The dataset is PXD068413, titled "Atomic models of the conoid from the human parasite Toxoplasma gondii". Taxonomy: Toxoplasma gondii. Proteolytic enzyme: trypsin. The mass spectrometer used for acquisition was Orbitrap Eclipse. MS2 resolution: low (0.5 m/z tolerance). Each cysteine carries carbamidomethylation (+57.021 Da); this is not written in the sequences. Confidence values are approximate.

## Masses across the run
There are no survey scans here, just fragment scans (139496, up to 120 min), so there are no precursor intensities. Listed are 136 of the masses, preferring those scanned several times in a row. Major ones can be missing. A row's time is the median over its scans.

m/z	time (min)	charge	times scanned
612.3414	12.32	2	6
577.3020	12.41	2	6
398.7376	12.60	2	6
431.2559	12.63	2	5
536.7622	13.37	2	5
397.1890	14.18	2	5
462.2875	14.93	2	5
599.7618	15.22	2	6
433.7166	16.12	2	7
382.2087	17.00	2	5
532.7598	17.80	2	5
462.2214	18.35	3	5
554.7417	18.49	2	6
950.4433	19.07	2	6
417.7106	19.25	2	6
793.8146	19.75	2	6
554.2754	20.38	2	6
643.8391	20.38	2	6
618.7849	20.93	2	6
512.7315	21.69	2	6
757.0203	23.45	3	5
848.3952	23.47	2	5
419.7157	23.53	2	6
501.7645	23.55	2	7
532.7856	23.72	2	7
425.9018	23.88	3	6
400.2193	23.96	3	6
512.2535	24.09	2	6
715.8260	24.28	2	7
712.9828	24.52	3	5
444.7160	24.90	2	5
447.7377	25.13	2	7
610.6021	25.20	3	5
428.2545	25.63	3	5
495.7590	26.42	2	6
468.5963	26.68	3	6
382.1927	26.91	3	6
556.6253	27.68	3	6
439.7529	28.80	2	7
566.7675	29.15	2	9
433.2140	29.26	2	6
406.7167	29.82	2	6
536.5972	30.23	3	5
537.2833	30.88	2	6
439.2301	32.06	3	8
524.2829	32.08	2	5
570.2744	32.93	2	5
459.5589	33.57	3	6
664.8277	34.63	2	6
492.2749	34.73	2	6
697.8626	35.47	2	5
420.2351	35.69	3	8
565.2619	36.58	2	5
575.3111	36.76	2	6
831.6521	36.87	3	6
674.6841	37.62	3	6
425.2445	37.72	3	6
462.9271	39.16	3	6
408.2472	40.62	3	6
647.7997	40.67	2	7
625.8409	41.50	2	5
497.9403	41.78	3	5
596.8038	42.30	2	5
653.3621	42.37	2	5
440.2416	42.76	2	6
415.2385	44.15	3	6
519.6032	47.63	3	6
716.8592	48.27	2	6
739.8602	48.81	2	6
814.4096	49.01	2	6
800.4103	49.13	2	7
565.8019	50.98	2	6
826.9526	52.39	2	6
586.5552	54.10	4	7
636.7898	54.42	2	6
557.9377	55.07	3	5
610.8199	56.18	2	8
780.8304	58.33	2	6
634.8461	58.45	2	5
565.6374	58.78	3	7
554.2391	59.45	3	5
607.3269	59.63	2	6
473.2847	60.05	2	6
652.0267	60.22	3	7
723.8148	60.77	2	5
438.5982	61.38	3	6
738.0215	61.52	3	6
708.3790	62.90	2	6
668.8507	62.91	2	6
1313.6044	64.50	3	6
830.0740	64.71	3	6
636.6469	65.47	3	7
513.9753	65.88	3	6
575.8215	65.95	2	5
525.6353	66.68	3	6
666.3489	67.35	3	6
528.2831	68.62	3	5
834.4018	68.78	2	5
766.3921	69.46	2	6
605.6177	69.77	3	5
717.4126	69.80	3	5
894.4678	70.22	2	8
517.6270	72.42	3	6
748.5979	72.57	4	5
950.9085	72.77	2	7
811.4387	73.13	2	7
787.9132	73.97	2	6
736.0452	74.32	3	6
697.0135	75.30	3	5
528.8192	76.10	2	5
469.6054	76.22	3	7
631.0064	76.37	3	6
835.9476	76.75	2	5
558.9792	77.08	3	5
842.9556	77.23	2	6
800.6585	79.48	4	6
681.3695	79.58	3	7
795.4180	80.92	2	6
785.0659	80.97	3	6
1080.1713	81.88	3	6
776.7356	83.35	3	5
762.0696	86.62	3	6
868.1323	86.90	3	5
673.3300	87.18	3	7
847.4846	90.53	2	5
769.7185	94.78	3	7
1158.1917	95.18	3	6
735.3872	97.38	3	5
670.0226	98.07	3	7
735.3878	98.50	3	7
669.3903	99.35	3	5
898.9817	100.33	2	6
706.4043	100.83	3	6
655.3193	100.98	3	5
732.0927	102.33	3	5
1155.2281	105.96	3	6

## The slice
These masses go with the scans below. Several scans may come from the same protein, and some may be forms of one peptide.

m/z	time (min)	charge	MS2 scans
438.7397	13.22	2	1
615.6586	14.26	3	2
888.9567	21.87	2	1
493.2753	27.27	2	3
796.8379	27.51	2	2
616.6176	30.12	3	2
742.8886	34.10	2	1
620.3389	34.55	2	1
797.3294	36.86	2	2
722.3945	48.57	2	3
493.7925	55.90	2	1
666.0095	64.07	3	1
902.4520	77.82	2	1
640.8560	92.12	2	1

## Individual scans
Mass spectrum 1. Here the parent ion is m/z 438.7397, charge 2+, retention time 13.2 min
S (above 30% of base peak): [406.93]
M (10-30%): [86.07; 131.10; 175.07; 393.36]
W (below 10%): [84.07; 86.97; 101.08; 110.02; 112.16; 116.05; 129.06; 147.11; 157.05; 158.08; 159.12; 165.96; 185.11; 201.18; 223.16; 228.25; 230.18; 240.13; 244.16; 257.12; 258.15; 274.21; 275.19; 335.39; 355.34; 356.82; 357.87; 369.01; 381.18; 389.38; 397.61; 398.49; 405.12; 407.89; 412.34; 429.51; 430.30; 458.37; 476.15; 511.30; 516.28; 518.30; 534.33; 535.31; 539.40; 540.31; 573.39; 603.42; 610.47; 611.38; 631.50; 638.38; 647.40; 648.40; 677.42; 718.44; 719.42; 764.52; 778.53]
Fragment assignments: nothing assigned
Sequence: not identified

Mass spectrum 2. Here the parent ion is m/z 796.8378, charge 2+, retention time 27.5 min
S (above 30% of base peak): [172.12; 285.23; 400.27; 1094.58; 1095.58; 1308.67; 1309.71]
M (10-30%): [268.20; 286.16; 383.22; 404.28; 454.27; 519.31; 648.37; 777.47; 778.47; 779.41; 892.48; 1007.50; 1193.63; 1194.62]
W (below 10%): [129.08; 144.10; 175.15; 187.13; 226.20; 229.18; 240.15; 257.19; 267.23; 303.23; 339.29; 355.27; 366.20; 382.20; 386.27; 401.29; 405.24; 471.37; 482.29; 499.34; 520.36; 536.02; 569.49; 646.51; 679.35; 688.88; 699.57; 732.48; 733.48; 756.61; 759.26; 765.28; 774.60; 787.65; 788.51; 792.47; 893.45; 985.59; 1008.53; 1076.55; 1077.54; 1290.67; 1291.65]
Fragment assignments:
mz,ion
144.10,a2
172.12,b2
175.15,y1
257.19,a3
267.23,b3-18
268.20,b3-17
285.23,b3
303.23,y2
382.20,b4-18
383.22,b4-17
386.27,y3-18
400.27,b4
401.29,b4 isotope
404.28,y3
405.24,y3 isotope
471.37,a5
482.29,b5-17
499.34,b5
519.31,y4
520.36,y4 isotope
569.49,b6-17
648.37,y5
777.47,y6
892.48,y7
893.45,y7 isotope
1007.50,y8
1008.53,y8 isotope
1076.55,y9-18
1094.58,y9
1095.58,y9 isotope
1193.63,y10
1194.62,y10 isotope
1291.65,y11-17
1308.67,y11
1309.71,y11 isotope
Sequence: NGIDVSDDEEDTQR
Estimated confidence: confident
Source protein: COPI associated protein (TGME49_267300, A0A125YXB7)

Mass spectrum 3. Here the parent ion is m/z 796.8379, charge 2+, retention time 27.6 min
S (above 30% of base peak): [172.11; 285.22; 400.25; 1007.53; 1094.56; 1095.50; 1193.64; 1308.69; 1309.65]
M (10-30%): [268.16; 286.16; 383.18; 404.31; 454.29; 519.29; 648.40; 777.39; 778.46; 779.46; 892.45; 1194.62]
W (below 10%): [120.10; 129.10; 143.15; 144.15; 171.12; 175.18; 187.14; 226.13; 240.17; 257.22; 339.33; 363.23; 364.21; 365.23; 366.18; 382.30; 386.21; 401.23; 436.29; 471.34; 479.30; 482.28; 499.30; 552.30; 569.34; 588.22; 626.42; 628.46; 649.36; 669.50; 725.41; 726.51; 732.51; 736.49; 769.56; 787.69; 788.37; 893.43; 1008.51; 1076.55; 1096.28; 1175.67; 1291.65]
Same precursor as scan 2 and at about the same time. Recurring here: scan 2's y4, y5, y6, y7, y8, y9, y10 and y11.
Fragment assignments:
mz,ion
144.15,a2
172.11,b2
175.18,y1
257.22,a3
268.16,b3-17
285.22,b3
382.30,b4-18
383.18,b4-17
386.21,y3-18
400.25,b4
401.23,b4 isotope
404.31,y3
471.34,a5
482.28,b5-17
499.30,b5
519.29,y4
569.34,b6-17
648.40,y5
649.36,y5 isotope
777.39,y6
787.69,parent-18^2
892.45,y7
893.43,y7 isotope
1007.53,y8
1008.51,y8 isotope
1076.55,y9-18
1094.56,y9
1095.50,y9 isotope
1175.67,y10-18
1193.64,y10
1194.62,y10 isotope
1291.65,y11-17
1308.69,y11
1309.65,y11 isotope
Sequence: NGIDVSDDEEDTQR
Estimated confidence: confident
Source protein: COPI associated protein (TGME49_267300, A0A125YXB7)

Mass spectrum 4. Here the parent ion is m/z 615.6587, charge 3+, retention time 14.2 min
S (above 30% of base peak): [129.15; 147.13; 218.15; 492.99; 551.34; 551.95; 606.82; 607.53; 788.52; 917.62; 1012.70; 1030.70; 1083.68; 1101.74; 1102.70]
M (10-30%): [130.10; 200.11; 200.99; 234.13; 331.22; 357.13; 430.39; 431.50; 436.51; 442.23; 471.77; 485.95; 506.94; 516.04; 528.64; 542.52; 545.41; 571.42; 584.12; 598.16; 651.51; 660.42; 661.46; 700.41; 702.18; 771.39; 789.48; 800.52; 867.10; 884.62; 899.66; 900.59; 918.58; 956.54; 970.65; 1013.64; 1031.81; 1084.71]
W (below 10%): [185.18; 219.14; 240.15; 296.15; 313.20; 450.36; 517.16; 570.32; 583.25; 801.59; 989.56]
Fragment assignments: nothing assigned
Sequence: none found

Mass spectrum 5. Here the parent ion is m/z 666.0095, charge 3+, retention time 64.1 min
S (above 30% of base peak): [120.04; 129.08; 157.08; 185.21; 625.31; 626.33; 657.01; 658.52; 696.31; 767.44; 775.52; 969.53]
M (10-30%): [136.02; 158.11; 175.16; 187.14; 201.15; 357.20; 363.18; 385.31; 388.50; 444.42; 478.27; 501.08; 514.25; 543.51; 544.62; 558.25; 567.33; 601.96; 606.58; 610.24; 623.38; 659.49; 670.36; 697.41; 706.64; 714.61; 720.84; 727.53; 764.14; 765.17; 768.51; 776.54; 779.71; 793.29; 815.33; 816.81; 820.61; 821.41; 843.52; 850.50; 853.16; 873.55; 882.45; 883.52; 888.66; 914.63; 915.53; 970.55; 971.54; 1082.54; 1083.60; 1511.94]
Fragment assignments:
mz,ion
120.04,Imm-F
157.08,y1-18 or a2
175.16,y1
185.21,b2
357.20,b4
363.18,y3
478.27,y4
514.25,b10^2
558.25,b11^2
606.58,b12-18^2 or y11-18^2
625.31,y5
696.31,y6
697.41,y6 isotope
767.44,b8 or y7
820.61,y15^2
882.45,y8
883.52,y8 isotope
914.63,b9
969.53,y9
970.55,y9 isotope
1082.54,y10
1083.60,y10 isotope
Sequence: ALATKPNAFLSDAAFDSTR
Estimated confidence: confident
Source protein: Uncharacterized protein (TGME49_222050, S8GJL0)

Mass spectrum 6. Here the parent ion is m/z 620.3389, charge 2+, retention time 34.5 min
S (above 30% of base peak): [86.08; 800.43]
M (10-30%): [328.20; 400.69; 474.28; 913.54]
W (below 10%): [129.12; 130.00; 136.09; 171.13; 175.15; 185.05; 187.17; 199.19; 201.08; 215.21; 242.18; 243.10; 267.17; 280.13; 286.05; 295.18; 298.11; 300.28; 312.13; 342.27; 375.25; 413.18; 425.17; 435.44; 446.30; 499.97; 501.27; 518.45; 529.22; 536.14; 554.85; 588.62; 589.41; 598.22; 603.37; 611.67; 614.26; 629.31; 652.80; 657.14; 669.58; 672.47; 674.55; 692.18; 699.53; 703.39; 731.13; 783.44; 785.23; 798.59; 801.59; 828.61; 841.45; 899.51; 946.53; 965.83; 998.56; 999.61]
Fragment assignments:
mz,ion
175.15,y1
242.18,b2
529.22,y4
899.51,y8
998.56,y9
999.61,y9 isotope
Sequence: LQVAEAVEPQR
Estimated confidence: probable
Source protein: Uncharacterized protein (TGME49_222050, S8GJL0)

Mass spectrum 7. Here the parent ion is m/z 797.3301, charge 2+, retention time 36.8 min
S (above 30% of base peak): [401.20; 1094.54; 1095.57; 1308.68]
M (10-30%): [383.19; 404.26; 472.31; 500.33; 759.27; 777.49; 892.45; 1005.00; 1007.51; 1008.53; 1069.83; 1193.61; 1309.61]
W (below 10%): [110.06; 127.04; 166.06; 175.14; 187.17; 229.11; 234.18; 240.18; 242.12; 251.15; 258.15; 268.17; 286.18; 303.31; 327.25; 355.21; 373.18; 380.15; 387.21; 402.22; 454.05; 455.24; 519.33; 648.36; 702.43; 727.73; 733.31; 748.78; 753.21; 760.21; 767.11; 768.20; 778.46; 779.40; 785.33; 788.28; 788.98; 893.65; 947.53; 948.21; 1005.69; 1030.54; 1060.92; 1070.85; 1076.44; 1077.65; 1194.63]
Against scan 3, the neutral mass is about 0.98 Da heavier. Recurring here: scan 3's y4, y5, y6, y7, y8, y9, y10 and y11.
Fragment assignments:
mz,ion
175.14,y1
258.15,a3
268.17,b3-18
286.18,b3
303.31,y2
373.18,a4
383.19,b4-18
387.21,y3-17
401.20,b4
402.22,b4 isotope
404.26,y3
472.31,a5
500.33,b5
519.33,y4
648.36,y5
702.43,b7
777.49,y6
778.46,y6 isotope
892.45,y7
893.65,y7 isotope
1007.51,y8
1008.53,y8 isotope
1076.44,y9-18
1094.54,y9
1095.57,y9 isotope
1193.61,y10
1194.63,y10 isotope
1308.68,y11
1309.61,y11 isotope
Sequence: N[Deamidated]GIDVSDDEEDTQR
Estimated confidence: confident
Source protein: COPI associated protein (TGME49_267300, A0A125YXB7)

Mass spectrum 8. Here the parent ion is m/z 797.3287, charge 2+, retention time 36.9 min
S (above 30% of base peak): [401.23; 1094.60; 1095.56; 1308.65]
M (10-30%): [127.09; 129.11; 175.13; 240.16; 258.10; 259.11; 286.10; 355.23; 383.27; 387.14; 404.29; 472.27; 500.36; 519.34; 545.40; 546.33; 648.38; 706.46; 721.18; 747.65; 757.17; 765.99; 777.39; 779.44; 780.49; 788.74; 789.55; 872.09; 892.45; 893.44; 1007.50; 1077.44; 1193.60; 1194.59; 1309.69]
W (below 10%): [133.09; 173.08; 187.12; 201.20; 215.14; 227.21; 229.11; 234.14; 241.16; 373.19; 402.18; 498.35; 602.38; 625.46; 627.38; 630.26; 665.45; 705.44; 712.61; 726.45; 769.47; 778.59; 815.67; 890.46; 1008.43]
The same precursor as scan 7 and at about the same time. The peaks in common include scan 7's y4, y5, y6, y7, y8, y9, y10 and y11.
Fragment assignments:
mz,ion
173.08,b2
175.13,y1
373.19,a4
383.27,b4-18
401.23,b4
402.18,b4 isotope
404.29,y3
472.27,a5
500.36,b5
519.34,y4
648.38,y5
777.39,y6
892.45,y7
893.44,y7 isotope
1007.50,y8
1008.43,y8 isotope
1077.44,y9-17
1094.60,y9
1095.56,y9 isotope
1193.60,y10
1194.59,y10 isotope
1308.65,y11
1309.69,y11 isotope
Sequence: N[Deamidated]GIDVSDDEEDTQR
Estimated confidence: confident
Source protein: COPI associated protein (TGME49_267300, A0A125YXB7)

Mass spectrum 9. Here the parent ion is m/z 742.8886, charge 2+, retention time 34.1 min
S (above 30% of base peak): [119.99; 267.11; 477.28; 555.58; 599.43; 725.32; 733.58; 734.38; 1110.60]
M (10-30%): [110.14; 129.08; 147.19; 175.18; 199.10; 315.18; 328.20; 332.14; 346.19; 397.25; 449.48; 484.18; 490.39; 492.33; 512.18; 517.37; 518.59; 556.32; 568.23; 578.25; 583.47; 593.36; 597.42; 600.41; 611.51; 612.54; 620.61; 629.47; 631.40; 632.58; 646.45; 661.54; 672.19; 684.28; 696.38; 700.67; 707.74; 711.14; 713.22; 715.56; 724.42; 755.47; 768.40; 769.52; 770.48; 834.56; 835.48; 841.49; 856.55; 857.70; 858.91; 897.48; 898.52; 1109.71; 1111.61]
Fragment assignments:
mz,ion
129.08,y1-18
147.19,y1
315.18,y3-17
332.14,y3
397.25,b4-17
484.18,b5-17
599.43,y6
600.41,y6 isotope
629.47,b6
733.58,parent-18^2
755.47,y8
769.52,b8-18
770.48,b8-18 isotope
856.55,y9
857.70,y9 isotope
Sequence: QGLDSQTGVPAVQGK
Estimated confidence: confident
Source protein: RRP12 HEAT domain-containing protein (TGME49_202980, S8GNM8)

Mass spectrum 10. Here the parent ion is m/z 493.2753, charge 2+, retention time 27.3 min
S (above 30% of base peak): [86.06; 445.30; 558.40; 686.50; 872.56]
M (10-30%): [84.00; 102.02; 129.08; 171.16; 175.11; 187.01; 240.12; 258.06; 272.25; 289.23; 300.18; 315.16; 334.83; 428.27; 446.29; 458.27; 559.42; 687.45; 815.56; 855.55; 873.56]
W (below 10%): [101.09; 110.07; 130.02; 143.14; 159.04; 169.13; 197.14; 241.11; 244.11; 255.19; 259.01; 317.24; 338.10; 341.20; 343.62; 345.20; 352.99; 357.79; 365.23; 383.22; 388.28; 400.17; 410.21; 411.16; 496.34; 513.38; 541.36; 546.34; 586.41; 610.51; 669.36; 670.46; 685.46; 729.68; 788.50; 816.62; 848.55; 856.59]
Fragment assignments:
mz,ion
143.14,a2
171.16,b2
175.11,y1
272.25,a3
289.23,y2
300.18,b3
388.28,y3
410.21,b4-18
428.27,b4
445.30,y4
446.29,y4 isotope
513.38,a5
558.40,y5
559.42,y5 isotope
669.36,y6-17 or a7
686.50,y6
687.45,y6 isotope
815.56,y7
816.62,y7 isotope
855.55,y8-17
856.59,y8-17 isotope
872.56,y8
873.56,y8 isotope
Sequence: LGEQLGVNR
Estimated confidence: confident
Source protein: COPI associated protein (TGME49_267300, A0A125YXB7)

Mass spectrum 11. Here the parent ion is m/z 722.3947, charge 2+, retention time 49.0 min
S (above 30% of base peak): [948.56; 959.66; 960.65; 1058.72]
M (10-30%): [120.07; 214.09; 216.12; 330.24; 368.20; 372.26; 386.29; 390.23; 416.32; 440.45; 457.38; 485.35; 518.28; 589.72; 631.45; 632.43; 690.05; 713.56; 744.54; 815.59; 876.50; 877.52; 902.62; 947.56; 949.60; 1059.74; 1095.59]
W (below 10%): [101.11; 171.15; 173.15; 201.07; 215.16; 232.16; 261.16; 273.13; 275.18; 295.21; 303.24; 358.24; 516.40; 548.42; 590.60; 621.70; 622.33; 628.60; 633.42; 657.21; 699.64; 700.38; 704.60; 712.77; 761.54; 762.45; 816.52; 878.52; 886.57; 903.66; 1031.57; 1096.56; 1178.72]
Fragment assignments:
mz,ion
171.15,b2
261.16,y3
358.24,a4
372.26,y4-18
386.29,b4
390.23,y4
457.38,a5
485.35,b5
518.28,y5
628.60,y13-18^2
631.45,y6
700.38,b8
713.56,parent-18^2
744.54,y7
815.59,y8
816.52,y8 isotope
902.62,y9
903.66,y9 isotope
959.66,y10
960.65,y10 isotope
1058.72,y11
1059.74,y11 isotope
Sequence: IGSQVGSALLQEGGK
Estimated confidence: confident
Source protein: COPI associated protein (TGME49_267300, A0A125YXB7)

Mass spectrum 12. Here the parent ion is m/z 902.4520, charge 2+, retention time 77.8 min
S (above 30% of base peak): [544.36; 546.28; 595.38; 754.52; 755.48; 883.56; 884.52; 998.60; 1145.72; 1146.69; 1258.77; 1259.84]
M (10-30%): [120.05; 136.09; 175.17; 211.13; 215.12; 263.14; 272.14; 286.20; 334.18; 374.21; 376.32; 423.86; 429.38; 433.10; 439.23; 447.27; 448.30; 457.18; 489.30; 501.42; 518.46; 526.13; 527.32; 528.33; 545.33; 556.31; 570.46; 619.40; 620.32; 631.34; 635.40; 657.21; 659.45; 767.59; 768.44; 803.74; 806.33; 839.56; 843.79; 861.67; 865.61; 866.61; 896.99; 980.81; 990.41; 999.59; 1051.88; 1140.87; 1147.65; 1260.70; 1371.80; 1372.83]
Fragment assignments:
mz,ion
120.05,Imm-F
175.17,y1
286.20,b3
429.38,y4-18
447.27,y4
528.33,b5-18
544.36,y5
545.33,y5 isotope
546.28,b5
631.34,a6
659.45,b6
754.52,y7
755.48,y7 isotope
883.56,y8
998.60,y9
999.59,y9 isotope
1145.72,y10
1146.69,y10 isotope
1258.77,y11
1259.84,y11 isotope
1371.80,y12
Sequence: VADM[Oxidation]LLFDEPLPSANR
Estimated confidence: confident
Source protein: DIX domain-containing protein (TGME49_220090, S8GGW3)

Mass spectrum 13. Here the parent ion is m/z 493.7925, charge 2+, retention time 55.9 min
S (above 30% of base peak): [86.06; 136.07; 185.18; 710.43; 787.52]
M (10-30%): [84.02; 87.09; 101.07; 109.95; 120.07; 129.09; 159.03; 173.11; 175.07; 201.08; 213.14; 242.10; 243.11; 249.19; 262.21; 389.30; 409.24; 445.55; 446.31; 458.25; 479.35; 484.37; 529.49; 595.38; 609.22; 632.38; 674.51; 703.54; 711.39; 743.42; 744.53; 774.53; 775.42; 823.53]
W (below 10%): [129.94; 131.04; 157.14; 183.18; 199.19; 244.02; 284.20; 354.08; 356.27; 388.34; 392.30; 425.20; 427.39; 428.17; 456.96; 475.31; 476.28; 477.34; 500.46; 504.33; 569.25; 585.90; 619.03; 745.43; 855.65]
Fragment assignments:
mz,ion
86.06,Imm-L/I
157.14,y1-18
159.03,Imm-W
175.07,y1
185.18,a2
213.14,b2
284.20,b3
389.30,y3
446.31,y4
632.38,y5
703.54,y6
774.53,y7
775.42,y7 isotope
Sequence: VLAAWGTLR
Estimated confidence: probable
Source protein: Uncharacterized protein (TGME49_222050, S8GJL0)

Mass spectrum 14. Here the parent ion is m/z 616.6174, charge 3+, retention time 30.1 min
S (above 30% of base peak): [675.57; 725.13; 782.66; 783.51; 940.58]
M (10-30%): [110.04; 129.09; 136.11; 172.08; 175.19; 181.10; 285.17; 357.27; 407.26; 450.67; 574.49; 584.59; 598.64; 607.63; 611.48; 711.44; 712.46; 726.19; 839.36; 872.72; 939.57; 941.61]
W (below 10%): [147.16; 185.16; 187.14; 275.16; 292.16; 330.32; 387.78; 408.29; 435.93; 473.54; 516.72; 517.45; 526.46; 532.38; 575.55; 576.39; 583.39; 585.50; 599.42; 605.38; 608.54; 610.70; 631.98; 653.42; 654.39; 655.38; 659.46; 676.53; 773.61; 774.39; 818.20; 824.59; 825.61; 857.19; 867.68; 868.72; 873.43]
Against scan 3, the neutral mass is about 255.17 Da heavier. Shared peaks include scan 3's b2, b3 and y1. Shifted by that mass: scan 3's y3 to 659.46 (y5 here).
Fragment assignments:
mz,ion
172.08,b2
175.19,y1
285.17,b3
330.32,y5^2
387.78,y6^2
450.67,y11^3
516.72,y8^2
574.49,y9^2
610.70,parent-18^3
631.98,y10^2
659.46,y5
675.57,y11^2
725.13,y12^2
782.66,y13^2
839.36,y14^2
867.68,y15^2
Sequence: NGIDVSDDEEDTQRVR
Estimated confidence: confident
Source protein: COPI associated protein (TGME49_267300, A0A125YXB7)

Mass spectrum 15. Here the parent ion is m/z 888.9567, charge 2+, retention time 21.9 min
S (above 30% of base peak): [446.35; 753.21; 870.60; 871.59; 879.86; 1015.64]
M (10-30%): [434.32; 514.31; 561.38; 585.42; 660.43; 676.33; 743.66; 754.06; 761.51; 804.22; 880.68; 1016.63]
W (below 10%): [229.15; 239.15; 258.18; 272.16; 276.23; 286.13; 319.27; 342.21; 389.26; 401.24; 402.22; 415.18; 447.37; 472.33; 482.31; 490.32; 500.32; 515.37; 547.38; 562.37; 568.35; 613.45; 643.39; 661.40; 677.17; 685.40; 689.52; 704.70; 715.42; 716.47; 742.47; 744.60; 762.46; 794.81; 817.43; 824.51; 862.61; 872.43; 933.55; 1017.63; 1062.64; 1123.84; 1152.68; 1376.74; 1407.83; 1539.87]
Fragment assignments: nothing assigned
Sequence: no reliable match

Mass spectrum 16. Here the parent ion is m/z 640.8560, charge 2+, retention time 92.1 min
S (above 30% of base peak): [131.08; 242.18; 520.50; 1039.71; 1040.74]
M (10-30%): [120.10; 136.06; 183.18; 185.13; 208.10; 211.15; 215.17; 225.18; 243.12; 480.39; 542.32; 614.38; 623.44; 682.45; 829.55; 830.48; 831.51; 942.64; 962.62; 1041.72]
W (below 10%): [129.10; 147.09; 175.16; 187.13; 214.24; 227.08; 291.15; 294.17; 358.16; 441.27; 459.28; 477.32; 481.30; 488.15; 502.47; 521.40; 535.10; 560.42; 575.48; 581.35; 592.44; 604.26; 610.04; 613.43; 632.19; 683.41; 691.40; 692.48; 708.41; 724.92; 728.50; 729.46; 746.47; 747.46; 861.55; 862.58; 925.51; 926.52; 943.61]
Fragment assignments:
mz,ion
120.10,Imm-F
147.09,y1
214.24,a2
225.18,b2-17
242.18,b2
294.17,y2
480.39,y3
520.50,y8^2
581.35,y4
632.19,parent-18^2
682.45,y5
829.55,y6
925.51,y7-17
942.64,y7
943.61,y7 isotope
1039.71,y8
1040.74,y8 isotope
Sequence: LQPLFTTWFK
Estimated confidence: confident
Source protein: COPI associated protein (TGME49_267300, A0A125YXB7)

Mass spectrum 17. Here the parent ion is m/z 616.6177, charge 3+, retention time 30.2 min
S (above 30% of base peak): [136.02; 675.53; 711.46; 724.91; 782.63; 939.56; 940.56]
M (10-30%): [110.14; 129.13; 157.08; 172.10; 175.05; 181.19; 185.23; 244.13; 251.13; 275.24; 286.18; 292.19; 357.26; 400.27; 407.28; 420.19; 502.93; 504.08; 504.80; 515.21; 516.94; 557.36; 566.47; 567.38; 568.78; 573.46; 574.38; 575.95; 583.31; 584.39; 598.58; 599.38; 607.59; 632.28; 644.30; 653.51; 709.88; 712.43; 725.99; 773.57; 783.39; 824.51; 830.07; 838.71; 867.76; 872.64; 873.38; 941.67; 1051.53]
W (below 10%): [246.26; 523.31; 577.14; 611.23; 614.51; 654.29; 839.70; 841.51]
Same precursor as scan 14 and at about the same time. Recurring here: scan 14's y1, y8^2, y9^2, y10^2, y11^2, y12^2, y13^2 and y15^2.
Fragment assignments:
mz,ion
157.08,y1-18
172.10,b2
175.05,y1
400.27,b4
516.94,y8^2
574.38,y9^2
632.28,y10^2
675.53,y11^2
709.88,b13^2
724.91,y12^2
782.63,y13^2
867.76,y15^2
Sequence: NGIDVSDDEEDTQRVR
Estimated confidence: confident
Source protein: COPI associated protein (TGME49_267300, A0A125YXB7)

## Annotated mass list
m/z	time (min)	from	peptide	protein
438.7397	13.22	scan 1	unknown	-
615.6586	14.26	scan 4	unknown	-
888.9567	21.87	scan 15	unknown	-
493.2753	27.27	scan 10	LGEQLGVNR	COPI associated protein (A0A125YXB7)
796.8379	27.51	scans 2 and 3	NGIDVSDDEEDTQR	COPI associated protein (A0A125YXB7)
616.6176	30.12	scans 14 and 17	NGIDVSDDEEDTQRVR	COPI associated protein (A0A125YXB7)
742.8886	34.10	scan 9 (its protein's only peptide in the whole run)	QGLDSQTGVPAVQGK	RRP12 HEAT domain-containing protein (S8GNM8) (rests on one peptide)
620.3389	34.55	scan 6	LQVAEAVEPQR	Uncharacterized protein (S8GJL0)
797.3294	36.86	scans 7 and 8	N[Deamidated]GIDVSDDEEDTQR	COPI associated protein (A0A125YXB7)
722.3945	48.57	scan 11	IGSQVGSALLQEGGK	COPI associated protein (A0A125YXB7)
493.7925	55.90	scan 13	VLAAWGTLR	Uncharacterized protein (S8GJL0)
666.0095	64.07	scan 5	ALATKPNAFLSDAAFDSTR	Uncharacterized protein (S8GJL0)
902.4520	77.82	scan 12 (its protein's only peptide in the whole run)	VADM[Oxidation]LLFDEPLPSANR	DIX domain-containing protein (S8GGW3) (rests on one peptide)
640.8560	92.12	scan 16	LQPLFTTWFK	COPI associated protein (A0A125YXB7)

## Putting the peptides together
- Scans 2, 3, 7, 8, 10, 11, 14, 16 and 17: 5 peptides of COPI associated protein (TGME49_267300, A0A125YXB7). These scans cover residues 76-90, 164-173 and 230-254 of its 265 residues.
- Scans 5, 6 and 13: 3 peptides of Uncharacterized protein (TGME49_222050, S8GJL0). These scans cover residues 497-515, 716-726 and 800-808 of its 1477 residues.